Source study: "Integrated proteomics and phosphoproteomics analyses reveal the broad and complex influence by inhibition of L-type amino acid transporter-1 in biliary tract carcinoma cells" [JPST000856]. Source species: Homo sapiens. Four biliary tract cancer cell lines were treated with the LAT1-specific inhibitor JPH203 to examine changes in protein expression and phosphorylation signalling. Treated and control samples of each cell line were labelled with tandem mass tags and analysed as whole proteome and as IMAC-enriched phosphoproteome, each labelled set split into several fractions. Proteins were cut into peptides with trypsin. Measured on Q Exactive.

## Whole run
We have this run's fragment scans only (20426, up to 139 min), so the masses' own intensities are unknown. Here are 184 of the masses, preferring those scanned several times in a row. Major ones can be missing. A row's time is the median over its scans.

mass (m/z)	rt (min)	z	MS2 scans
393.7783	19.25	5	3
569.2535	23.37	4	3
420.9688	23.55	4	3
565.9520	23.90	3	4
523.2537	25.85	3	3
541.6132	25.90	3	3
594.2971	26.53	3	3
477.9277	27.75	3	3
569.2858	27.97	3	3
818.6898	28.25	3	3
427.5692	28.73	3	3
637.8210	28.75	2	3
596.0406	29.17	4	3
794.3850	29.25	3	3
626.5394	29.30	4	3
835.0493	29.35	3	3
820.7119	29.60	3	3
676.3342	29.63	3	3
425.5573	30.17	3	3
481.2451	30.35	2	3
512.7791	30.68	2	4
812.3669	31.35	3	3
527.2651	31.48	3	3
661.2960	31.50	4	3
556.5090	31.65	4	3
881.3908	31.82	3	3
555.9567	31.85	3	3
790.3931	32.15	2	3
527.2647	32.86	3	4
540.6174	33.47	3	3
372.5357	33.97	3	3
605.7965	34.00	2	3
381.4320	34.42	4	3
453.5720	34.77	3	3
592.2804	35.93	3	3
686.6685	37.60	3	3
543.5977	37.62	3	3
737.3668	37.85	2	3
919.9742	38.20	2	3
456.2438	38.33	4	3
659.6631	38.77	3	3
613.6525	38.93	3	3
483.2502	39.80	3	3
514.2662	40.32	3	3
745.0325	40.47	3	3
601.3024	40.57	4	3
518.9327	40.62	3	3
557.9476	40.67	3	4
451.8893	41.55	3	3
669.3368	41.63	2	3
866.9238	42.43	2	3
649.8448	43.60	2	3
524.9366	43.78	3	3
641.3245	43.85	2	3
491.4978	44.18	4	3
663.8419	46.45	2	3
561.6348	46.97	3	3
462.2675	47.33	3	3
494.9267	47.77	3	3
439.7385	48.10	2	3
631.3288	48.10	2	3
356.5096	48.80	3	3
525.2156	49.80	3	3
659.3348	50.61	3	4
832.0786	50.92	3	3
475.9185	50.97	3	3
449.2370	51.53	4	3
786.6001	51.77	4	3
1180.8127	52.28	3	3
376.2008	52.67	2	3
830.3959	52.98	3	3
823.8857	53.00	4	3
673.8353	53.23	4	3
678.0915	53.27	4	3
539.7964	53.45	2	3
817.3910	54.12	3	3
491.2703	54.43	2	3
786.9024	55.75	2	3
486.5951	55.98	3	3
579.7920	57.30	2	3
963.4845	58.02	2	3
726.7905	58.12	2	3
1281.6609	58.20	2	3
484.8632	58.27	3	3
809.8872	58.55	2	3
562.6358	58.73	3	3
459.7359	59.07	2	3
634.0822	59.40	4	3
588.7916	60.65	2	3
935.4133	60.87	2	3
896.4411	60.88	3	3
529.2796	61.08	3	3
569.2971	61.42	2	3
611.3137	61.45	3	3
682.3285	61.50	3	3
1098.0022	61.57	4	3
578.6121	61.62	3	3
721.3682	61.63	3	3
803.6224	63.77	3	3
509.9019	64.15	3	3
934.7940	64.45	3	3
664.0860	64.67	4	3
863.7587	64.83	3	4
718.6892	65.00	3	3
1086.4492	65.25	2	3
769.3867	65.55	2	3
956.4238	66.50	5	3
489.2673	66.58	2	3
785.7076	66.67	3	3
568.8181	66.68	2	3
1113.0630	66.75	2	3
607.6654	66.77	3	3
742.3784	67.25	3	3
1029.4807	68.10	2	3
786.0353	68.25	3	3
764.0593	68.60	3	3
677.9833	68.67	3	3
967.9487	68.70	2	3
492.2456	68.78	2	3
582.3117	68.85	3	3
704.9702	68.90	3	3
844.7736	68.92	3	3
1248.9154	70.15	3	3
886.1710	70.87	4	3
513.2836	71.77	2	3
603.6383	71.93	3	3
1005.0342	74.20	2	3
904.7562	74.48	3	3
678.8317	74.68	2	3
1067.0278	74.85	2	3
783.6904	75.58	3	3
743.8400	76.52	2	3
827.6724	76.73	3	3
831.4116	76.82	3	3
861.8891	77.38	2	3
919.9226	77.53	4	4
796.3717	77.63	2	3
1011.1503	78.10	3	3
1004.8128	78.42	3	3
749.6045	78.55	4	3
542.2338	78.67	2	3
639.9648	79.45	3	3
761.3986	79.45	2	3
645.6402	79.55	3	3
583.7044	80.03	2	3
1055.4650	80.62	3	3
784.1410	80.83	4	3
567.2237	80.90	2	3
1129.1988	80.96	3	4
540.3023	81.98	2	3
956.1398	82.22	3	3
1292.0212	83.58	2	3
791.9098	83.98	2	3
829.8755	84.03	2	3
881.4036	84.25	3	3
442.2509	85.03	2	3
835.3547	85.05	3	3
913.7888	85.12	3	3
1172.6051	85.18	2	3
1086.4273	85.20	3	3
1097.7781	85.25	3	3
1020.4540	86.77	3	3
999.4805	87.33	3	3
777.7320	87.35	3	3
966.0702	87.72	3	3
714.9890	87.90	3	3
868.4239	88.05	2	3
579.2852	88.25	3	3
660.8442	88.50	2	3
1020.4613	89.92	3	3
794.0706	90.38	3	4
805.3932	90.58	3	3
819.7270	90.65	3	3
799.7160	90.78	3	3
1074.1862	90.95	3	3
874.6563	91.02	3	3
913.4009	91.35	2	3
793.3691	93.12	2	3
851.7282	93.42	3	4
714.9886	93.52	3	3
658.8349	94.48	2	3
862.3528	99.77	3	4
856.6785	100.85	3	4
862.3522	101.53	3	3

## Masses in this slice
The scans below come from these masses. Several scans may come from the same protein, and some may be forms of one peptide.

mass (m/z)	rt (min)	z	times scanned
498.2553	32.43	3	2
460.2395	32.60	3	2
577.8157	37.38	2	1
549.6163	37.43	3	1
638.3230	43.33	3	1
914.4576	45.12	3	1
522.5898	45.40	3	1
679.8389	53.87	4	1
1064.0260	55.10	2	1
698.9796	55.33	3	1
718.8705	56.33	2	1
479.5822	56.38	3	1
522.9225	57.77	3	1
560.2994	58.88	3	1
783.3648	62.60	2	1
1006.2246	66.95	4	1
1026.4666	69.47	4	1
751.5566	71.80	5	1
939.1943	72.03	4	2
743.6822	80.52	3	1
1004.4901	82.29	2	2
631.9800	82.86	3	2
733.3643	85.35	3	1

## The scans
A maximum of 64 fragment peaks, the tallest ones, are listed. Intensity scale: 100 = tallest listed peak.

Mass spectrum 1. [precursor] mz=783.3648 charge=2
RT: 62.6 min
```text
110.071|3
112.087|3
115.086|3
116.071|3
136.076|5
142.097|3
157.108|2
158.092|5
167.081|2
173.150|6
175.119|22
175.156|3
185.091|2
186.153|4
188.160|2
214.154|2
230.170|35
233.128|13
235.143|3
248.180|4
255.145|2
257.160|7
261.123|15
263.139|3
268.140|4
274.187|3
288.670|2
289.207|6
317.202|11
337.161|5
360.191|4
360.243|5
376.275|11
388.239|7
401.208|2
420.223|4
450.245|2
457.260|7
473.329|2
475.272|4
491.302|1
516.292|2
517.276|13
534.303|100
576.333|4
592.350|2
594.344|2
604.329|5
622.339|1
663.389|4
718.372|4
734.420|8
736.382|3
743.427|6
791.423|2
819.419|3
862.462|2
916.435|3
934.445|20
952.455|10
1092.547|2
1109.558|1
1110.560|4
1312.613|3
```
Peak assignments: 534.303 y4 | 230.170 cleaved tag | 175.119 y1 | 934.445 b7-H3PO4 | 261.123 internal-PY | 233.128 internal-PY-CO | 517.276 y4-NH3 | 317.202 b1 | 457.260 b3-H2O | 388.239 b2 | 257.160 y2-NH3 | 289.207 a1 | 158.092 y1-NH3 | 604.329 b4-H2O | 360.243 a2 | 136.076 immonium Y | 420.223 y3-NH3 | 360.191 internal-PYV | 718.372 b5-H2O | 475.272 b3 | 263.139 internal-YV | 112.087 immonium R-NH3 | 736.382 b5 | 274.187 y2 | 819.419 b6-H3PO4 | 235.143 internal-YV-CO | 516.292 y4-H2O | 157.108 y1-H2O | 594.344 a4 | 622.339 b4
Putative IDs:
1) (+229.16)-SASFNT(+79.97)DPYVR (prob. 0.99)
Source protein: Protein argonaute-2 (AGO2, Q9UKV8)

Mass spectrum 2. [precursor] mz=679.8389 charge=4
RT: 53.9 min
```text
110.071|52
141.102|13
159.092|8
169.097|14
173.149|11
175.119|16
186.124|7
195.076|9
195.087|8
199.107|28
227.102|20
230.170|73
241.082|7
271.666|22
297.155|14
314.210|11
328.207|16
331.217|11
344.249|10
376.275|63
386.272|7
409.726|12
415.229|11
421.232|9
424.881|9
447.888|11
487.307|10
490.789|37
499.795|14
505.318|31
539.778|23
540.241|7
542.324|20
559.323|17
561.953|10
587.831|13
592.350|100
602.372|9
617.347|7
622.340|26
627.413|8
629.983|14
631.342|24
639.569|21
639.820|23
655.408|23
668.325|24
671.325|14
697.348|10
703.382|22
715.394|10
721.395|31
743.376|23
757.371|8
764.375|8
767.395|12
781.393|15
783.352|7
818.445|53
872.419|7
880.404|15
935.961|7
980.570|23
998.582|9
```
Peak assignments: 592.350 y3 | 230.170 cleaved tag | 376.275 y1 | 818.445 y5 | 110.071 immonium H | 490.789 b7-H3PO4²⁺ | 721.395 y4 | 505.318 y2 | 199.107 internal-PE-CO | 631.342 b10-H3PO4²⁺ | 980.570 b7-H3PO4 | 655.408 b4-H3PO4 | 539.778 b7²⁺ | 271.666 b3-H3PO4²⁺ | 703.382 y4-H2O | 542.324 b3-H3PO4 | 227.102 internal-PE | 559.323 b8-H3PO4²⁺ | 328.207 b4-H3PO4²⁺ | 297.155 internal-PAQ | 671.325 b10-H2O²⁺ | 169.097 internal-PA | 587.831 b9-H3PO4²⁺ | 141.102 internal-PA-CO | 409.726 y5²⁺ | 487.307 y2-H2O | 715.394 b12-H3PO4²⁺ | 424.881 b9³⁺ | 764.375 b12²⁺ | 195.087 internal-HG | 540.241 internal-PAQEN | 386.272 b1
Putative IDs:
1) (+229.16)-RSS(+79.97)LPLDHGSPAQENPESEK(+229.16) (prob. 0.70)
2) (+229.16)-RS(+79.97)SLPLDHGSPAQENPESEK(+229.16) (prob. 0.30)
The fragments leave the site open.
Source protein: DENN domain-containing protein 4C (DENND4C, Q5VZ89)

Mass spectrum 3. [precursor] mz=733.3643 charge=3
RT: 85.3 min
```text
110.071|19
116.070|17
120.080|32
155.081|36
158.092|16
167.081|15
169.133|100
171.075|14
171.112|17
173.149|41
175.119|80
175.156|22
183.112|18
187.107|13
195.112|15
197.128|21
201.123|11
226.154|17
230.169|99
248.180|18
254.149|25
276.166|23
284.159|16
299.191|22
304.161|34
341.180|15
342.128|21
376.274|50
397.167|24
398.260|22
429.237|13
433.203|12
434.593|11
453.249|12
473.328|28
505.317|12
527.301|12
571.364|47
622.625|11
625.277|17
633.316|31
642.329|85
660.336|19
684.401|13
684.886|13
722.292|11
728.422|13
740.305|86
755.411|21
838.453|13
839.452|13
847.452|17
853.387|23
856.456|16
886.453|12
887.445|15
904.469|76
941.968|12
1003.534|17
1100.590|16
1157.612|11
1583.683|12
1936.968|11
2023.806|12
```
Peak assignments: 169.133 internal-PV-CO | 230.169 cleaved tag | 740.305 b4 | 642.329 b4-H3PO4 | 175.119 y1 | 904.469 y8 | 155.081 internal-GP | 304.161 y2 | 633.316 y5 | 254.149 internal-GPV | 397.167 b1 | 853.387 b5 | 398.260 b2-H3PO4 | 197.128 internal-PV | 755.411 b5-H3PO4 | 183.112 internal-SI-H2O | 1003.534 y9 | 625.277 b3 | 847.452 y7 | 171.112 internal-GL | 856.456 b6-H3PO4 | 158.092 y1-NH3 | 1100.590 y10 | 341.180 internal-SGPV | 887.445 y8-NH3 | 433.203 y3 | 527.301 b3-H3PO4 | 886.453 y8-H2O | 201.123 internal-SI | 1157.612 y11 | 722.292 b4-H2O
Putative IDs:
1) (+229.16)-S(+79.97)VEDLTSGPVGLTSIEER (prob. 0.99)
Source protein: Isoform 2 of Solute carrier family 35 member F3 (SLC35F3, Q8IY50-2)

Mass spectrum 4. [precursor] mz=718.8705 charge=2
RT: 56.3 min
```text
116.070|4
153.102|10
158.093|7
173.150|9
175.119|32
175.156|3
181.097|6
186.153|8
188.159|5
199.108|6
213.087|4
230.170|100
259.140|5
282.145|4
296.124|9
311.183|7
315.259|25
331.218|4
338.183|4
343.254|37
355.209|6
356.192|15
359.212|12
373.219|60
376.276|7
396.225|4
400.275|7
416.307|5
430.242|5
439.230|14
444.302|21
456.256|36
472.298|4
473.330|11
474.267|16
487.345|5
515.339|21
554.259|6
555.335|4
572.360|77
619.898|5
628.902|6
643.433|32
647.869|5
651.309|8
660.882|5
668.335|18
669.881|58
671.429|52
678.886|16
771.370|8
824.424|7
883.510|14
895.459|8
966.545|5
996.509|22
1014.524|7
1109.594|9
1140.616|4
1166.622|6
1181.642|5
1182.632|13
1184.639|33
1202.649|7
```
Peak assignments: 230.170 cleaved tag | 572.360 b4 | 373.219 y3 | 669.881 p-H3PO4²⁺ | 671.429 b5 | 343.254 b1 | 456.256 y4-H3PO4 | 643.433 a5 | 175.119 y1 | 315.259 a1 | 996.509 y10-H3PO4 | 444.302 b2 | 515.339 b3 | 668.335 y6-H3PO4 | 356.192 y3-NH3 | 883.510 b7 | 895.459 y9-H3PO4 | 158.093 y1-NH3 | 824.424 y8-H3PO4 | 181.097 internal-PT-H2O | 199.108 internal-PT | 355.209 y3-H2O | 416.307 a2 | 259.140 y2-NH3 | 487.345 a3 | 966.545 b8-H3PO4 | 213.087 internal-PD
Putative IDs:
1) (+229.16)-LTAGVPDT(+79.97)PTR (prob. 0.99)
Source protein: Integrin beta-4 (ITGB4, P16144)

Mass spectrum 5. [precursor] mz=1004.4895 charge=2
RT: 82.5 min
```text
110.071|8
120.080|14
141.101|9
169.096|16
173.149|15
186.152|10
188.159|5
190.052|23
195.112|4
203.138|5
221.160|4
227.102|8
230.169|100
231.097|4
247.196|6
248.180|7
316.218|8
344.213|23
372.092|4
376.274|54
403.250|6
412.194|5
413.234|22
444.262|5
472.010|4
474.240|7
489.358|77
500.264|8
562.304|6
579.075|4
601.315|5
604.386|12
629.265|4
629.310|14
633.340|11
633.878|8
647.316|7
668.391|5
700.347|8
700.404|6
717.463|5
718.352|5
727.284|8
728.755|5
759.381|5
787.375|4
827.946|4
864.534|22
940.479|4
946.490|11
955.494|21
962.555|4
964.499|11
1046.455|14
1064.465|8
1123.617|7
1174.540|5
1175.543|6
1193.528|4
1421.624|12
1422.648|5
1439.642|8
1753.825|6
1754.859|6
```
Peak assignments: 230.169 cleaved tag | 489.358 y2 | 376.274 y1 | 344.213 b1 | 413.234 b2-H3PO4 | 864.534 y5 | 955.494 p-H3PO4²⁺ | 120.080 immonium F | 629.310 b4-H3PO4 | 1046.455 b9-H3PO4 | 1421.624 b12-H3PO4 | 604.386 y3 | 316.218 a1 | 727.284 b4 | 500.264 b3-H3PO4 | 700.347 b5-H3PO4 | 1123.617 y8 | 562.304 y8²⁺ | 717.463 y4 | 1193.528 b10-H3PO4 | 787.375 b6-H3PO4
Putative IDs:
1) (+229.16)-NS(+79.97)SEASSGDFLDLK(+229.16) (prob. 0.55)
2) (+229.16)-NSSEAS(+79.97)SGDFLDLK(+229.16) (prob. 0.35)
3) (+229.16)-NSS(+79.97)EASSGDFLDLK(+229.16) (prob. 0.10)
The fragments leave the site open.
Source protein: Jupiter microtubule associated homolog 1 (JPT1, Q9UK76)

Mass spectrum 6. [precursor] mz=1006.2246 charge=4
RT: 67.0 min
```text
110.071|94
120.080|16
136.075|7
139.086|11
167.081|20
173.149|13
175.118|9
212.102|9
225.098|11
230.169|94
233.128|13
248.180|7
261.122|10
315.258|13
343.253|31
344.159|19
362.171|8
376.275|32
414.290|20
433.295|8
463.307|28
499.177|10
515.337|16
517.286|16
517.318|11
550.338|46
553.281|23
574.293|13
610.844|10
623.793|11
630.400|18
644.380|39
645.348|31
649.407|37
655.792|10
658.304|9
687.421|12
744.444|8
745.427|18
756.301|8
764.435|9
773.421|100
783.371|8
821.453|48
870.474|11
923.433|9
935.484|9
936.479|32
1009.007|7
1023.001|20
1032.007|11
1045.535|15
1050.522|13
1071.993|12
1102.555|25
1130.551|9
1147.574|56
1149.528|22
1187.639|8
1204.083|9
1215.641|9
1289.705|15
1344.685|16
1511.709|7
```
Peak assignments: 773.421 b5 | 110.071 immonium H | 230.169 cleaved tag | 1147.574 y9 | 821.453 y6 | 550.338 y3 | 644.380 b4 | 649.407 y4 | 376.275 y1 | 936.479 y7 | 645.348 b10-H2O²⁺ | 343.253 b1 | 463.307 y2 | 414.290 b2 | 1023.001 b17-H2O²⁺ | 745.427 a5 | 515.337 b3 | 120.080 immonium F | 1289.705 b10-H2O | 315.258 a1 | 574.293 y9²⁺ | 1050.522 y8 | 225.098 internal-SH | 1032.007 b17²⁺ | 870.474 b6 | 499.177 internal-PNN(+0.98)GD | 610.844 b9²⁺ | 212.102 internal-PN | 1130.551 y9-NH3 | 764.435 y5 | 136.075 immonium Y
Putative IDs:
1) (+229.16)-LATEEPPPRSPPESESEPY(+79.97)TFSHPNN(+0.98)GDVSSK(+229.16) (prob. 0.90)
Source protein: CUB domain-containing protein 1 (CDCP1, Q9H5V8)

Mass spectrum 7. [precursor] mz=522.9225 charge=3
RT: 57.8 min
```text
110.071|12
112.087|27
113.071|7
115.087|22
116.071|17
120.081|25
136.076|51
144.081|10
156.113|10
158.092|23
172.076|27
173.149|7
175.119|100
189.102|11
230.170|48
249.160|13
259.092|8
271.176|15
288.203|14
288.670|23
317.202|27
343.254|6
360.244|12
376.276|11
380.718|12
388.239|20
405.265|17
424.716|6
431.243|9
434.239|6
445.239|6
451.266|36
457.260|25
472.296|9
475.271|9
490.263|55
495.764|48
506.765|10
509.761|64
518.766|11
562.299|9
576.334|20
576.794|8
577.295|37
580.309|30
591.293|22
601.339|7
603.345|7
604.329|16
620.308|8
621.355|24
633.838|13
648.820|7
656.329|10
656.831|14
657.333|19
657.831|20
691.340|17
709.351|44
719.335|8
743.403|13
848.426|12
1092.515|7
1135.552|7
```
Peak assignments: 175.119 y1 | 509.761 b7-H3PO4²⁺ | 490.263 p-H3PO4³⁺ | 136.076 immonium Y | 230.170 cleaved tag | 709.351 y5 | 451.266 y3 | 580.309 y4 | 317.202 b1 | 112.087 immonium R-NH3 | 457.260 b3-H3PO4 | 120.081 immonium F | 158.092 y1-NH3 | 591.293 b8-H3PO4²⁺ | 388.239 b2 | 691.340 y5-H2O | 604.329 b4-H3PO4 | 271.176 y2-NH3 | 288.203 y2 | 848.426 y6-NH3 | 360.244 a2 | 380.718 b5-H3PO4²⁺ | 506.765 y7²⁺ | 562.299 y4-H2O | 259.092 internal-EE | 576.794 y9-H3PO4²⁺ | 445.239 b6-H3PO4²⁺ | 424.716 y6-NH3²⁺ | 434.239 y3-NH3
Putative IDs:
1) (+229.16)-SAS(+79.97)FREEYIR (prob. 0.99)
Source protein: Plasminogen activator inhibitor 2 (SERPINB2, P05120)

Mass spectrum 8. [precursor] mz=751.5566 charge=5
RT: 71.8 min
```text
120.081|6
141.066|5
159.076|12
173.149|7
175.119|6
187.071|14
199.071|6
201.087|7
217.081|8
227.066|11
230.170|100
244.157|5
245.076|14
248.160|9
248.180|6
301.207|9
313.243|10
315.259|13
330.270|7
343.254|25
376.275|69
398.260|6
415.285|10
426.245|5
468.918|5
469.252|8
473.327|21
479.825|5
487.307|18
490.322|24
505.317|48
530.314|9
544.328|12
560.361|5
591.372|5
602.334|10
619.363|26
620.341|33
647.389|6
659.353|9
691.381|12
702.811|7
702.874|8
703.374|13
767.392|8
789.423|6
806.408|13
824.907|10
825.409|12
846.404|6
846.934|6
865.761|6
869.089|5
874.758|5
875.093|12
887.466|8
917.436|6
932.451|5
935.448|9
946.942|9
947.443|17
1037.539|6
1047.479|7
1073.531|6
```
Peak assignments: 230.170 cleaved tag | 376.275 y1 | 505.317 y2 | 620.341 y3 | 619.363 b3 | 343.254 b1 | 490.322 b2 | 487.307 y2-H2O | 947.443 b12-H3PO4²⁺ isotope | 245.076 internal-ED | 187.071 internal-DA | 703.374 b8-H3PO4²⁺ isotope | 315.259 a1 | 806.408 y5 | 691.381 y4 | 159.076 internal-DA-CO | 825.409 b10-H3PO4²⁺ isotope | 544.328 internal-GK(+229.16)E | 227.066 internal-ED-H2O | 824.907 b10-H3PO4²⁺ | 602.334 y3-H2O | 415.285 internal-GK(+229.16) | 946.942 b12-H3PO4²⁺ | 530.314 internal-DGK(+229.16) | 659.353 internal-DGK(+229.16)E | 935.448 y6 | 217.081 internal-ED-CO | 702.874 b8-H3PO4²⁺ | 767.392 b9-H3PO4²⁺ | 1047.479 b7-H3PO4 | 846.934 y11²⁺ | 120.081 immonium F | 917.436 y6-H2O | 789.423 y10²⁺ | 932.451 b6-H3PO4 | 244.157 y2-H2O²⁺ | 591.372 a3
Putative IDs:
1) (+229.16)-LFEES(+79.97)DDK(+229.16)EDEDADGK(+229.16)EVEDADEK(+229.16) (prob. 0.99)
Source protein: 17S U2 SnRNP complex component HTATSF1 (HTATSF1, O43719)

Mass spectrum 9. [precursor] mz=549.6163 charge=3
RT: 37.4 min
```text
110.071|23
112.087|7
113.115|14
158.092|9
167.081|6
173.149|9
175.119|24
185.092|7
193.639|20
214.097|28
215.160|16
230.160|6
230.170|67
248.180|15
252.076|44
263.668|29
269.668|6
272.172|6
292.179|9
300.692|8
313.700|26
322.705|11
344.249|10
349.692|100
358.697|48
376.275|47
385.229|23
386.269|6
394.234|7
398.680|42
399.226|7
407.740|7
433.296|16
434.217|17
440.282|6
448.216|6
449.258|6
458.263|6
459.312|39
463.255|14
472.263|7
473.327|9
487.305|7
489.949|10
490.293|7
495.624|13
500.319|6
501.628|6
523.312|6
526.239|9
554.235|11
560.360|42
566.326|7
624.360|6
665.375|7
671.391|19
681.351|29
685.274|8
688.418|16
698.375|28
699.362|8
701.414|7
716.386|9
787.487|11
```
Peak assignments: 349.692 b5-H3PO4²⁺ | 230.170 cleaved tag | 376.275 y1 | 560.360 y3-CH4SO | 398.680 b5²⁺ | 459.312 y2-CH4SO | 263.668 b3-H3PO4²⁺ | 698.375 b5-H3PO4 | 193.639 b1²⁺ | 688.418 y4-CH4SO | 463.255 b7-H3PO4²⁺ | 787.487 y5-CH4SO | 292.179 b4-H3PO4²⁺ | 399.226 b6-H3PO4²⁺ | 112.087 immonium R-NH3 | 440.282 b2-NH3 | 448.216 b6²⁺ | 386.269 b1 | 624.360 y3 | 523.312 y2
Putative IDs:
1) (+229.16)-RAS(+79.97)GDVQTM(+15.99)K(+229.16) (prob. 0.99)
Source protein: DENN domain-containing protein 4C (DENND4C, Q5VZ89)

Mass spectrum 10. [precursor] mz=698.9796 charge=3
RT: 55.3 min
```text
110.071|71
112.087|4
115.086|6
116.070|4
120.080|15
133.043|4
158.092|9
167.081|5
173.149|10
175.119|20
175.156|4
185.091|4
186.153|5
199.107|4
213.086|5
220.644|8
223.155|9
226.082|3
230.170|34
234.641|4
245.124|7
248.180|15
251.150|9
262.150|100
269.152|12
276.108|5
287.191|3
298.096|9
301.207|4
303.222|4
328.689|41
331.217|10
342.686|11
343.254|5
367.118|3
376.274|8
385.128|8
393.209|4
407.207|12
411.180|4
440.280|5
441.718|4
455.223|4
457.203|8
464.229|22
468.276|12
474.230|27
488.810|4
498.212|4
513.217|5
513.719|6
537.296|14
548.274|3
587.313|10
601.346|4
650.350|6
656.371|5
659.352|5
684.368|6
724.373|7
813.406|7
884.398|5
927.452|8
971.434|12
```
Peak assignments: 262.150 y2 | 110.071 immonium H | 230.170 cleaved tag | 474.230 y4 | 464.229 b6-H3PO4²⁺ | 175.119 y1 | 120.080 immonium F | 537.296 b3-H3PO4 | 407.207 b5-H3PO4²⁺ | 971.434 y8 | 269.152 b3-H3PO4²⁺ | 468.276 b2 | 342.686 b4-H3PO4²⁺ | 331.217 b1 | 587.313 y5 | 251.150 internal-HL | 158.092 y1-NH3 | 298.096 internal-C(+57.02)H | 223.155 internal-HL-CO | 385.128 internal-SC(+57.02)H | 927.452 b6-H3PO4 | 457.203 y4-NH3 | 245.124 y2-NH3 | 724.373 y6 | 813.406 b5-H3PO4 | 684.368 b4-H3PO4 | 513.719 b6²⁺ isotope | 213.086 internal-PD | 513.217 b6²⁺ | 440.280 a2 | 884.398 y7 | 185.091 internal-PD-CO | 133.043 immonium C(cam) | 112.087 immonium R-NH3 | 411.180 internal-C(+57.02)HL | 303.222 a1 | 498.212 internal-SC(+57.02)HL | 234.641 b2²⁺ | 367.118 internal-SC(+57.02)H-H2O
Putative IDs:
1) (+229.16)-THS(+79.97)FENVSC(+57.02)HLPDSR (prob. 0.99)
Source protein: DENN domain-containing protein 4C (DENND4C, Q5VZ89)

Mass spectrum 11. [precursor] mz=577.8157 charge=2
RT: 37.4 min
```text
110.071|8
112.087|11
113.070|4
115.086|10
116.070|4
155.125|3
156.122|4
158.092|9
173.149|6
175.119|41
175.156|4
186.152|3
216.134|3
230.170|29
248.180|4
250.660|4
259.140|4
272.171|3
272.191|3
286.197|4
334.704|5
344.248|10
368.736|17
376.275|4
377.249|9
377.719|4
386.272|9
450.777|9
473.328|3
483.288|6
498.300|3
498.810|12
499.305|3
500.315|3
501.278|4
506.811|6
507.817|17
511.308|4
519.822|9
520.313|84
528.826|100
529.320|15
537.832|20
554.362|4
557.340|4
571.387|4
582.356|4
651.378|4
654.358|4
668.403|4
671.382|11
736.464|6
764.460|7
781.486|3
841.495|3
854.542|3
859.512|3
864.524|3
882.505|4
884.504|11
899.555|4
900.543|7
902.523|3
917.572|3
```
Peak assignments: 528.826 p-H3PO4²⁺ | 175.119 y1 | 230.170 cleaved tag | 112.087 immonium R-NH3 | 671.382 y6-H3PO4 | 158.092 y1-NH3 | 386.272 b1 | 483.288 b2-NH3 | 334.704 b4-H3PO4²⁺ | 259.140 y2-NH3 | 668.403 b4-H3PO4 | 557.340 y5-H3PO4 | 582.356 b3-NH3 | 571.387 a3 | 781.486 b5-H3PO4 | 500.315 b2
Putative IDs:
1) (+229.16)-RNVS(+79.97)LTR (prob. 0.99)
Source protein: DENN domain-containing protein 4C (DENND4C, Q5VZ89)

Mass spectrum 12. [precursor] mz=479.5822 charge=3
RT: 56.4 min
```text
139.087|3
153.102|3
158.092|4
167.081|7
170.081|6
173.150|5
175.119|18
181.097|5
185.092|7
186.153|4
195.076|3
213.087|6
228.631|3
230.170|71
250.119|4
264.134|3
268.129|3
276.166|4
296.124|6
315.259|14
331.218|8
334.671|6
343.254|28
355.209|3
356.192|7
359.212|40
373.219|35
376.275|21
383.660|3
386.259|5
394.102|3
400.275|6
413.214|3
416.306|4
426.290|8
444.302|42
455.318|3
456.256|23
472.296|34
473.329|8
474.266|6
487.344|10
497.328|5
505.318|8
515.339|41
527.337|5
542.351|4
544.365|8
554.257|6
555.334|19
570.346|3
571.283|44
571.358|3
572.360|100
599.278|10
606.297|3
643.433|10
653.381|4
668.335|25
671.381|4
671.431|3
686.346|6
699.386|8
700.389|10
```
The same neutral mass as scan 4, at another charge and at about the same time. Recurring here: that scan's b1, b2, b3, b4, b5, y1 and y3.
Peak assignments: 572.360 b4 | 230.170 cleaved tag | 571.283 y5-H3PO4 | 444.302 b2 | 515.339 b3 | 373.219 y3 | 343.254 b1 | 668.335 y6-H3PO4 | 456.256 y4-H3PO4 | 175.119 y1 | 315.259 a1 | 643.433 a5 | 487.344 a3 | 544.365 a4 | 426.290 b2-H2O | 356.192 y3-NH3 | 185.092 internal-PD-CO | 213.087 internal-PD | 334.671 y6-H3PO4²⁺ | 497.328 b3-H2O | 416.306 a2 | 158.092 y1-NH3 | 276.166 y2 | 671.431 b5 | 228.631 y4-H3PO4²⁺ | 355.209 y3-H2O | 394.102 internal-PDT(+79.97) | 383.660 y6²⁺
Putative IDs:
1) (+229.16)-LTAGVPDT(+79.97)PTR (prob. 0.99)
Source protein: Integrin beta-4 (ITGB4, P16144)

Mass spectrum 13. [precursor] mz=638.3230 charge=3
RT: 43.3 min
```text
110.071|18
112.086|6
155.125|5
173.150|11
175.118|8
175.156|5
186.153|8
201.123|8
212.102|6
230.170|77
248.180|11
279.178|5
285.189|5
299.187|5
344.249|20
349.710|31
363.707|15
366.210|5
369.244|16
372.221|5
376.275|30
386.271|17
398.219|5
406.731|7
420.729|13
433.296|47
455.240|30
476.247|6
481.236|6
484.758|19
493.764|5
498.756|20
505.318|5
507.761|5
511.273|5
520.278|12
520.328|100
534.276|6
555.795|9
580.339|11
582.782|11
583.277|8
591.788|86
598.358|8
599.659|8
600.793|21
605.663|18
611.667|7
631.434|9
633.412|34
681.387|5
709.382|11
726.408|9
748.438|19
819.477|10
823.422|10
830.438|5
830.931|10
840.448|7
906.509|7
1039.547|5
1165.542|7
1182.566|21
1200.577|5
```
Peak assignments: 520.328 y3 | 591.788 b9-H3PO4²⁺ | 230.170 cleaved tag | 433.296 y2 | 633.412 y4 | 455.240 b6-H3PO4²⁺ | 376.275 y1 | 1182.566 b9-H3PO4 | 498.756 b7-H3PO4²⁺ | 748.438 y5 | 605.663 p-H3PO4³⁺ | 386.271 b1 | 363.707 b4²⁺ | 420.729 b5²⁺ | 580.339 b3-NH3 | 709.382 b4-NH3 | 823.422 b5-NH3 | 819.477 y6 | 726.408 b4 | 201.123 internal-IS | 840.448 b5 | 906.509 y7 | 534.276 b8-H3PO4²⁺ | 212.102 internal-PN | 112.086 immonium R-NH3 | 366.210 y5-NH3²⁺ | 299.187 b3²⁺
Putative IDs:
1) (+229.16)-RPNENS(+79.97)SADISGK(+229.16) (prob. 0.98)
Source protein: Protein FAM83F (FAM83F, Q8NEG4)

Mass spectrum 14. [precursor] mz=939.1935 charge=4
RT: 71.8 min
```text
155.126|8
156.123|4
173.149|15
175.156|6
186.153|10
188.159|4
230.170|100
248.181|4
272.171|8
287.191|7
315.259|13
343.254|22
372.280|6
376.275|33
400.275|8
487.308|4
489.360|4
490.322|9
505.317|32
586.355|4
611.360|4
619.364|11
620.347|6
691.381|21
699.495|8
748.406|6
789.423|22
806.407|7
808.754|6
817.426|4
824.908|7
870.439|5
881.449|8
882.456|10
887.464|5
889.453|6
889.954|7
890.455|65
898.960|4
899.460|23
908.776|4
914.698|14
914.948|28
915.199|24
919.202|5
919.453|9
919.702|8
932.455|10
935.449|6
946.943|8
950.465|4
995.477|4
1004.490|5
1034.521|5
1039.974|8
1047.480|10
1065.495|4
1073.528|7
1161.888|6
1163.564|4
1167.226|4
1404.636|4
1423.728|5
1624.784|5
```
The same neutral mass as scan 8, in a different charge state and at about the same time. The peaks in common include that scan's b3, y1, y2, y3, y4, y5, y6 and y10²⁺.
Peak assignments: 230.170 cleaved tag | 376.275 y1 | 505.317 y2 | 914.948 p-H3PO4⁴⁺ isotope | 915.199 p-H3PO4⁴⁺ 2nd isotope | 343.254 b1 | 789.423 y10²⁺ | 691.381 y4 | 914.698 p-H3PO4⁴⁺ | 315.259 a1 | 619.364 b3 | 1047.480 b7-H3PO4 | 882.456 y12²⁺ | 932.455 b6-H3PO4 | 490.322 b2 | 1039.974 b14-H3PO4²⁺ | 946.943 b12-H3PO4²⁺ | 806.407 y5 | 824.908 b10-H3PO4²⁺ | 935.449 y6 | 748.406 b4 | 620.347 y3 | 1034.521 y7 | 870.439 y17³⁺ | 1004.490 y14²⁺ | 487.308 y2-H2O | 995.477 y14-H2O²⁺ | 908.776 y18³⁺ | 1163.564 y8 | 817.426 b5-H3PO4
Putative IDs:
1) (+229.16)-LFEES(+79.97)DDK(+229.16)EDEDADGK(+229.16)EVEDADEK(+229.16) (prob. 0.99)
Source protein: 17S U2 SnRNP complex component HTATSF1 (HTATSF1, O43719)

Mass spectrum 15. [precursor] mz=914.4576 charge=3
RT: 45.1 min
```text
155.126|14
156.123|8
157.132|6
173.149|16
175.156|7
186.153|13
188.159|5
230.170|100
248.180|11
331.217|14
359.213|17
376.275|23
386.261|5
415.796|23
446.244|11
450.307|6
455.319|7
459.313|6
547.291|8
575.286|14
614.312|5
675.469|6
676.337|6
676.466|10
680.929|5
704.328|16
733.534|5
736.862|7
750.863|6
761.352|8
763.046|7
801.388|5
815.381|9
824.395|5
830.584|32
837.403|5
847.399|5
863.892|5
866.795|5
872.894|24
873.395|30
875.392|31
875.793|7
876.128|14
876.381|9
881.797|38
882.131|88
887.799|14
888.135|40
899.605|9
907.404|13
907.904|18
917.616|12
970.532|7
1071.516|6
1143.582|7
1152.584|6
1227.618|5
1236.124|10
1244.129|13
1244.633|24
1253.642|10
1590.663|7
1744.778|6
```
Peak assignments: 230.170 cleaved tag | 882.131 p-H3PO4³⁺ isotope | 881.797 p-H3PO4³⁺ | 830.584 y3 | 875.392 b6 | 873.395 b14²⁺ isotope | 872.894 b14²⁺ | 415.796 y3²⁺ | 376.275 y1 | 907.904 b15-H3PO4²⁺ isotope | 359.213 b1 | 704.328 b4 | 331.217 a1 | 575.286 b3 | 907.404 b15-H3PO4²⁺ | 446.244 b2 | 899.605 y4-H3PO4 | 815.381 b13²⁺ | 547.291 a3 | 761.352 b5 | 970.532 y14-H3PO4²⁺ | 1744.778 b14 | 750.863 b12²⁺ | 676.337 a4 | 450.307 y4-H3PO4²⁺ | 1071.516 b8 | 863.892 b14-H2O²⁺ | 614.312 b9²⁺ | 733.534 y2 | 1227.618 b9 | 847.399 a6
Putative IDs:
1) (+229.16)-ESEEGNPVRGSEEDS(+79.97)PK(+229.16)K(+229.16) (prob. 0.99)
Source protein: 17S U2 SnRNP complex component HTATSF1 (HTATSF1, O43719)

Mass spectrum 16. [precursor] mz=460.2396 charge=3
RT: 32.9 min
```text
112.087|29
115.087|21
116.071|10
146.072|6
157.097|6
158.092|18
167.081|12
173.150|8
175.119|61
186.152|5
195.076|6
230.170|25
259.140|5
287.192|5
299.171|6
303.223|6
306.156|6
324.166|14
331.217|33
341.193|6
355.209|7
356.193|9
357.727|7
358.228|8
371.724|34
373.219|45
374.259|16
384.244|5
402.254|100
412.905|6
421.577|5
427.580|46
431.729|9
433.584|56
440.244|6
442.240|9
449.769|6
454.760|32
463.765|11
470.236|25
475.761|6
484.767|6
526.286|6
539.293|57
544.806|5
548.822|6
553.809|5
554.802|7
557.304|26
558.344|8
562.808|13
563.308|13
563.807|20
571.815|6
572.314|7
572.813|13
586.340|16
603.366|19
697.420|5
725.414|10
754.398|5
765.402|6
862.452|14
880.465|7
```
Peak assignments: 402.254 b2 | 175.119 y1 | 539.293 y5-H3PO4 | 427.580 p-H3PO4³⁺ | 373.219 y3 | 371.724 b5²⁺ | 331.217 b1 | 454.760 b7-H3PO4²⁺ | 112.087 immonium R-NH3 | 230.170 cleaved tag | 158.092 y1-NH3 | 586.340 b4 | 374.259 a2 | 725.414 b5-NH3 | 442.240 y4-H3PO4 | 356.193 y3-NH3 | 558.344 a4 | 355.209 y3-H2O | 341.193 internal-PSR | 440.244 y8-H3PO4²⁺ | 303.223 a1 | 475.761 y9-H3PO4²⁺ | 259.140 y2-NH3 | 384.244 b2-H2O | 553.809 b9-H3PO4²⁺
Putative IDs:
1) (+229.16)-TAPSRPS(+79.97)PTR (prob. 0.99)
Source protein: Nuclear receptor coactivator 5 (NCOA5, Q9HCD5)

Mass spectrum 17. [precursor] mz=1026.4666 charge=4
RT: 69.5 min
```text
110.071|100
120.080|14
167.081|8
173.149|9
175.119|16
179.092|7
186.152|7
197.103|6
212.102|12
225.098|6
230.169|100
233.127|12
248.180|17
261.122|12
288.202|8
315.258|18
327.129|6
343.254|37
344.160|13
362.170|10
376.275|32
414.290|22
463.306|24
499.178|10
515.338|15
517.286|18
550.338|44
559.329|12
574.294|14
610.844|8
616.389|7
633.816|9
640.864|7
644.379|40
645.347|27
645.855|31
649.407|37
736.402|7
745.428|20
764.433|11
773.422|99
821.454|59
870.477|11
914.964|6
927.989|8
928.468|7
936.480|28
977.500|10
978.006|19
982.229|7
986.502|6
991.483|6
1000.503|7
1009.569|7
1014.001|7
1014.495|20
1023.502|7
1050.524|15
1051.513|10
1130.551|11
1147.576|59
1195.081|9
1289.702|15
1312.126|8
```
Peak assignments: 230.169 cleaved tag | 110.071 immonium H | 773.422 b5 | 821.454 y6 | 1147.576 y9 | 550.338 y3 | 644.379 b4 | 343.254 b1 | 649.407 y4 | 376.275 y1 | 936.480 y7 | 463.306 y2 | 414.290 b2 | 745.428 a5 | 315.258 a1 | 1289.702 b10-H3PO4 | 1050.524 y8 | 515.338 b3 | 120.080 immonium F | 574.294 y9²⁺ | 344.160 internal-PYT-H2O | 261.122 internal-PY | 233.127 internal-PY-CO | 212.102 internal-PN | 870.477 b6 | 764.433 y5 | 1130.551 y9-NH3 | 499.178 internal-PNN(+0.98)GD | 362.170 internal-PYT | 633.816 y10-H2O²⁺ | 610.844 b9²⁺ | 616.389 a4 | 225.098 internal-SH | 327.129 internal-PNN(+0.98) | 197.103 internal-SH-CO
Putative IDs:
1) (+229.16)-LATEEPPPRS(+79.97)PPES(+79.97)ESEPYTFSHPNN(+0.98)GDVSSK(+229.16) via the M+1 peak (prob. 0.90)
Source protein: CUB domain-containing protein 1 (CDCP1, Q9H5V8)

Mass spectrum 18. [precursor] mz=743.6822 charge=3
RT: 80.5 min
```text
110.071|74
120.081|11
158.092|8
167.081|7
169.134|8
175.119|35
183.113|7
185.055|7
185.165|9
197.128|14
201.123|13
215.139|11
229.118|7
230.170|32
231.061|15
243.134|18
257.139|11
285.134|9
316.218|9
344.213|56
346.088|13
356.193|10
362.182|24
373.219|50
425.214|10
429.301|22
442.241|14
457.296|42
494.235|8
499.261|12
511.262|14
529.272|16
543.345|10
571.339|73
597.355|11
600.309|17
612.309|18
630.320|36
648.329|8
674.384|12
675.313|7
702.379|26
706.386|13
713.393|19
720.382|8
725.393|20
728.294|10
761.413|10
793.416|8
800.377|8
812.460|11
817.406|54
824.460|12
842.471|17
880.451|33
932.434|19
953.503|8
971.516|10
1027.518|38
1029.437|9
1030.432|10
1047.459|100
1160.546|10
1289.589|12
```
Peak assignments: 1047.459 b7 | 571.339 b3 | 344.213 b1 | 817.406 b5 | 373.219 y3 | 457.296 b2 | 630.320 y6-H3PO4 | 175.119 y1 | 230.170 cleaved tag | 702.379 b4 | 429.301 a2 | 932.434 b6 | 243.134 internal-LE | 842.471 y8-H3PO4 | 529.272 y5-H3PO4 | 231.061 internal-DN(+0.98) | 442.241 y4-H2O | 197.128 internal-LT-H2O | 346.088 internal-DN(+0.98)D | 201.123 internal-DL-CO | 674.384 a4 | 1289.589 b9 | 215.139 internal-LT | 1030.432 b7-NH3 | 356.193 y3-NH3 | 543.345 a3 | 971.516 y9-H3PO4 | 728.294 y6 | 1160.546 b8 | 316.218 a1 | 800.377 b5-NH3 | 158.092 y1-NH3 | 229.118 internal-DL
Putative IDs:
1) (+229.16)-NINMDN(+0.98)DLEVLTS(+79.97)SPTR (prob. 0.90)
Source protein: Ubiquitin carboxyl-terminal hydrolase 16 (USP16, Q9Y5T5)

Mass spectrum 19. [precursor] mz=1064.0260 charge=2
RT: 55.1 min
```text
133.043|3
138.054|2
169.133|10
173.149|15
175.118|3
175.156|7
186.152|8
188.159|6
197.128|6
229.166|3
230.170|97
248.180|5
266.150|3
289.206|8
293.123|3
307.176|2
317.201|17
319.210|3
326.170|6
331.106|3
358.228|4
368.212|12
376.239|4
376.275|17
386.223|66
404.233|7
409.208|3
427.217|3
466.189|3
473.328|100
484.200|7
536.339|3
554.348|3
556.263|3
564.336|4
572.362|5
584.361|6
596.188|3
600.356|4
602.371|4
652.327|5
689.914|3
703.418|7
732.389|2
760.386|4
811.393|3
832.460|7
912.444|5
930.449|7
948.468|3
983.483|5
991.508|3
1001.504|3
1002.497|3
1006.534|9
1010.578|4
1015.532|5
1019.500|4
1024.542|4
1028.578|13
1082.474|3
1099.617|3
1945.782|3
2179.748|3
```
Peak assignments: 473.328 y2 | 230.170 cleaved tag | 386.223 b2-H2O | 317.201 b1 | 376.275 y1 | 1028.578 y7 | 169.133 internal-PV-CO | 289.206 a1 | 703.418 y4 | 930.449 b7-H3PO4 | 832.460 y5 | 404.233 b2 | 584.361 y3-H2O | 197.128 internal-PV | 326.170 internal-PVE | 572.362 a4 | 600.356 b4 | 1010.578 y7-H2O | 376.239 a2 | 602.371 y3 | 760.386 b5 | 1099.617 y8 | 133.043 immonium C(cam) | 556.263 internal-PVETE | 427.217 internal-PVET | 732.389 a5
Putative IDs:
1) (+229.16)-SSPVC(+57.02)S(+79.97)TAPVETEPK(+229.16) (prob. 0.55)
2) (+229.16)-SSPVC(+57.02)ST(+79.97)APVETEPK(+229.16) (prob. 0.40)
The fragments leave the site open.
Source protein: Autophagy-related protein 2 homolog B (ATG2B, Q96BY7)

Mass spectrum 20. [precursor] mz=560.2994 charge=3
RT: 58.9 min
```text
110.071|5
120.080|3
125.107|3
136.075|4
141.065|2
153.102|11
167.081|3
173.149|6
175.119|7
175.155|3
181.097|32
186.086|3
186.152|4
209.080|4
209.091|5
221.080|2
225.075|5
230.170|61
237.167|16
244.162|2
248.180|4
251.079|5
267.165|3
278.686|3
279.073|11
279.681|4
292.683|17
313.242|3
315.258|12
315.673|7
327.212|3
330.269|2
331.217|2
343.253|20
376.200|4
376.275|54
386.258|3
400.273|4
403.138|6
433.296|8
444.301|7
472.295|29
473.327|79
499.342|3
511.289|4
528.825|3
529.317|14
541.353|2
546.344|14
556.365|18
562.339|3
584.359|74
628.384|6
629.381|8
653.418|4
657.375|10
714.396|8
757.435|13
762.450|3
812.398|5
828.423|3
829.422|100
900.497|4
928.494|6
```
Peak assignments: 829.422 b6 | 473.327 y2 | 230.170 cleaved tag | 376.275 y1 | 472.295 b2 | 343.253 b1 | 556.365 y3-H3PO4 | 237.167 y2²⁺ | 529.317 b3 | 315.258 a1 | 279.073 internal-PT(+79.97) | 657.375 b4 | 629.381 a4 | 714.396 b5 | 444.301 a2 | 928.494 b7 | 251.079 internal-PT(+79.97)-CO | 812.398 b6-NH3 | 653.418 y4-H3PO4 | 376.200 y4²⁺ | 900.497 a7 | 278.686 y3-H3PO4²⁺ | 327.212 y4-H3PO4²⁺ | 186.086 internal-GQ
Putative IDs:
1) (+229.16)-LEGQGDVPT(+79.97)PK(+229.16) (prob. 0.99)
Source protein: Protein SGT1 homolog (SUGT1, Q9Y2Z0)

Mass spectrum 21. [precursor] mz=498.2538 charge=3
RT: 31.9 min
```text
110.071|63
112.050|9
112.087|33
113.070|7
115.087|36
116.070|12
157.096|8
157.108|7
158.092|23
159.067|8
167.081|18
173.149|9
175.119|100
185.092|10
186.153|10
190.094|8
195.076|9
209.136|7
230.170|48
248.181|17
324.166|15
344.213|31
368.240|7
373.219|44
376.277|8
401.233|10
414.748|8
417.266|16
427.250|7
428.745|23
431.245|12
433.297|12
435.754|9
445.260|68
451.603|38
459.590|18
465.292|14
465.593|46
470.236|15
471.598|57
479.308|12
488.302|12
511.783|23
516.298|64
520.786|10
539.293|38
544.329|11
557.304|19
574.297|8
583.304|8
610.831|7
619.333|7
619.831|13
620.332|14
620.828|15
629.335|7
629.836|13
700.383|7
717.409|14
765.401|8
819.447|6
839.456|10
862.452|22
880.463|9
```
Relative to scan 16, the neutral mass is about 114.04 Da heavier. Recurring here: scan 16's y1 and y3. Shifted by that mass, divided by the ion's charge: scan 16's b1 to 445.260 (b2 here), b2 to 516.298 (b3 here), b4 to 700.383 (b5 here), b5²⁺ to 428.745 (b6²⁺ here).
Peak assignments: 175.119 y1 | 445.260 b2 | 516.298 b3 | 230.170 cleaved tag | 465.593 p-H3PO4³⁺ | 373.219 y3 | 539.293 y5-H3PO4 | 112.087 immonium R-NH3 | 344.213 b1 | 428.745 b6²⁺ | 511.783 b8-H3PO4²⁺ | 158.092 y1-NH3 | 167.081 internal-PS-H2O | 417.266 a2 | 488.302 a3 | 185.092 internal-PS | 839.456 b6-NH3 | 157.096 internal-PS-CO | 157.108 y1-H2O | 427.250 b2-H2O | 700.383 b5 | 610.831 b10-H3PO4²⁺
Putative IDs:
1) (+229.16)-NTAPSRPS(+79.97)PTR (prob. 0.99)
Source protein: Nuclear receptor coactivator 5 (NCOA5, Q9HCD5)

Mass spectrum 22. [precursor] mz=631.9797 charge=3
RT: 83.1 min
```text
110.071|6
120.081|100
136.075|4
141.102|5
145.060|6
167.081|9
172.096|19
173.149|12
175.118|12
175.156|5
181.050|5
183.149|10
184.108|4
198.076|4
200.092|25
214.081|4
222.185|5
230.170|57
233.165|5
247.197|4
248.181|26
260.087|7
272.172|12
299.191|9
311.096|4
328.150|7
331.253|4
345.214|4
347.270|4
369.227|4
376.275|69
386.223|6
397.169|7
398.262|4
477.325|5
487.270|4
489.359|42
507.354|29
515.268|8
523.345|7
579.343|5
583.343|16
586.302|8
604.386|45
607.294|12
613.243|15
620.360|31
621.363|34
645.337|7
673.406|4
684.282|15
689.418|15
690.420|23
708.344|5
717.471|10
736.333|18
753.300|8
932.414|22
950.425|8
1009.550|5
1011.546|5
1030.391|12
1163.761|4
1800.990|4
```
Peak assignments: 120.081 immonium F | 376.275 y1 | 230.170 cleaved tag | 604.386 y3 | 489.359 y2 | 932.414 b8-H3PO4 | 684.282 b4 | 613.243 b3 | 1030.391 b8 | 717.471 y4 | 753.300 b5-H2O | 515.268 b3-H3PO4 | 586.302 b4-H3PO4 | 260.087 internal-SGD | 397.169 b1 | 145.060 internal-SG | 386.223 b2-H3PO4
Putative IDs:
1) (+229.16)-S(+79.97)SEASSGDFLDLK(+229.16) (prob. 0.90)
2) (+229.16)-SS(+79.97)EASSGDFLDLK(+229.16) (prob. 0.10)
The fragments leave the site open.
Source protein: Jupiter microtubule associated homolog 1 (JPT1, Q9UK76)

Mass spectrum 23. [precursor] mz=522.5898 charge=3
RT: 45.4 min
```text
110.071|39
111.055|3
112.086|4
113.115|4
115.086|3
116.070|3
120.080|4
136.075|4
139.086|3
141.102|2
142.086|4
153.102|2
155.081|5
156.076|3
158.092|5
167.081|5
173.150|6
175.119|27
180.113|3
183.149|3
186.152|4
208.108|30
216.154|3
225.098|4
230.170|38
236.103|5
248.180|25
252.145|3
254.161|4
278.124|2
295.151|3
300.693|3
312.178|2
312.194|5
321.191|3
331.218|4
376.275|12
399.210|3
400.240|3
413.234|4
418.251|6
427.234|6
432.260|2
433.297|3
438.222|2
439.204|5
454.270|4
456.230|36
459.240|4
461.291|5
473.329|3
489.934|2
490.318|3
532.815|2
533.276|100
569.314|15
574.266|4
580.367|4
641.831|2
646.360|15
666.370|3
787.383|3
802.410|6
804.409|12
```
Peak assignments: 533.276 b3 | 110.071 immonium H | 230.170 cleaved tag | 456.230 y4 | 175.119 y1 | 569.314 y5 | 646.360 b4 | 418.251 b2 | 802.410 b6-H3PO4 | 158.092 y1-NH3 | 439.204 y4-NH3 | 225.098 internal-SH | 112.086 immonium R-NH3 | 331.218 b1 | 666.370 y6 | 400.240 b2-H2O | 295.151 y2-NH3 | 399.210 y3 | 438.222 y4-H2O | 312.178 y2 | 489.934 p-H3PO4³⁺
Putative IDs:
1) (+229.16)-TSDISS(+79.97)PIGSHR (prob. 0.85)
2) (+229.16)-TSDIS(+79.97)SPIGSHR (prob. 0.15)
The fragments leave the site open.
Source protein: Zinc finger protein Rlf (RLF, Q13129)

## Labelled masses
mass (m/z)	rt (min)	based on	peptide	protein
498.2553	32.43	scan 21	(+229.16)-NTAPSRPS(+79.97)PTR	NCOA5
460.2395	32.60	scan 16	(+229.16)-TAPSRPS(+79.97)PTR	NCOA5
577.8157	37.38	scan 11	(+229.16)-RNVS(+79.97)LTR	DENND4C
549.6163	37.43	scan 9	(+229.16)-RAS(+79.97)GDVQTM(+15.99)K(+229.16)	DENND4C
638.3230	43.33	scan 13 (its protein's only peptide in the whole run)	(+229.16)-RPNENS(+79.97)SADISGK(+229.16)	FAM83F (rests on one peptide)
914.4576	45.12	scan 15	(+229.16)-ESEEGNPVRGSEEDS(+79.97)PK(+229.16)K(+229.16)	HTATSF1
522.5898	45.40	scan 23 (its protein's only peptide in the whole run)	(+229.16)-TSDISS(+79.97)PIGSHR (site uncertain)	RLF (rests on one peptide)
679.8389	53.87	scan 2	(+229.16)-RSS(+79.97)LPLDHGSPAQENPESEK(+229.16) (site uncertain)	DENND4C
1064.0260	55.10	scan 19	(+229.16)-SSPVC(+57.02)S(+79.97)TAPVETEPK(+229.16) (site uncertain)	ATG2B
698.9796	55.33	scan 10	(+229.16)-THS(+79.97)FENVSC(+57.02)HLPDSR	DENND4C
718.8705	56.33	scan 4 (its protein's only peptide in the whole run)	(+229.16)-LTAGVPDT(+79.97)PTR	ITGB4 (rests on one peptide)
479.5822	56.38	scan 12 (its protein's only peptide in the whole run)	(+229.16)-LTAGVPDT(+79.97)PTR	ITGB4 (rests on one peptide)
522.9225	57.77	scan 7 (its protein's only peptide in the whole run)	(+229.16)-SAS(+79.97)FREEYIR	SERPINB2 (rests on one peptide)
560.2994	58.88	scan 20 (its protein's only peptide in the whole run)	(+229.16)-LEGQGDVPT(+79.97)PK(+229.16)	SUGT1 (rests on one peptide)
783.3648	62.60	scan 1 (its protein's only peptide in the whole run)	(+229.16)-SASFNT(+79.97)DPYVR	AGO2 (rests on one peptide)
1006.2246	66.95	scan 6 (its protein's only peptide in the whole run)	(+229.16)-LATEEPPPRSPPESESEPY(+79.97)TFSHPNN(+0.98)GDVSSK(+229.16)	CDCP1 (rests on one peptide)
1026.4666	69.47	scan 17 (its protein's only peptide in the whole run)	(+229.16)-LATEEPPPRS(+79.97)PPES(+79.97)ESEPYTFSHPNN(+0.98)GDVSSK(+229.16) via the M+1 peak	CDCP1 (rests on one peptide)
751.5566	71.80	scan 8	(+229.16)-LFEES(+79.97)DDK(+229.16)EDEDADGK(+229.16)EVEDADEK(+229.16)	HTATSF1
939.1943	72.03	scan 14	(+229.16)-LFEES(+79.97)DDK(+229.16)EDEDADGK(+229.16)EVEDADEK(+229.16)	HTATSF1
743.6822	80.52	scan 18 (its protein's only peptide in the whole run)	(+229.16)-NINMDN(+0.98)DLEVLTS(+79.97)SPTR	USP16 (rests on one peptide)
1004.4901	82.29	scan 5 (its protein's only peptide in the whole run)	(+229.16)-NS(+79.97)SEASSGDFLDLK(+229.16) (site uncertain)	JPT1 (rests on one peptide)
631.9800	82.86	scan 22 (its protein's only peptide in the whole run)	(+229.16)-S(+79.97)SEASSGDFLDLK(+229.16) (site uncertain)	JPT1 (rests on one peptide)
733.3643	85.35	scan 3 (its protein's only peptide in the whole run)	(+229.16)-S(+79.97)VEDLTSGPVGLTSIEER	SLC35F3 (rests on one peptide)

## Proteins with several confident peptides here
- Scans 2, 9, 10 and 11: 4 peptides of DENN domain-containing protein 4C (DENND4C, Q5VZ89). These scans cover residues 1097-1111, 1276-1295, 1611-1620 and 1631-1637 of its 1909 residues.
- Scans 5 and 22: 2 peptides of Jupiter microtubule associated homolog 1 (JPT1, Q9UK76). These scans cover residues 86-99 of its 154 residues.
- Scans 8, 14 and 15: 2 peptides of 17S U2 SnRNP complex component HTATSF1 (HTATSF1, O43719). These scans cover residues 484-501 and 672-695 of its 755 residues.
- Scans 16 and 21: 2 peptides of Nuclear receptor coactivator 5 (NCOA5, Q9HCD5). These scans cover residues 2-12 of its 579 residues.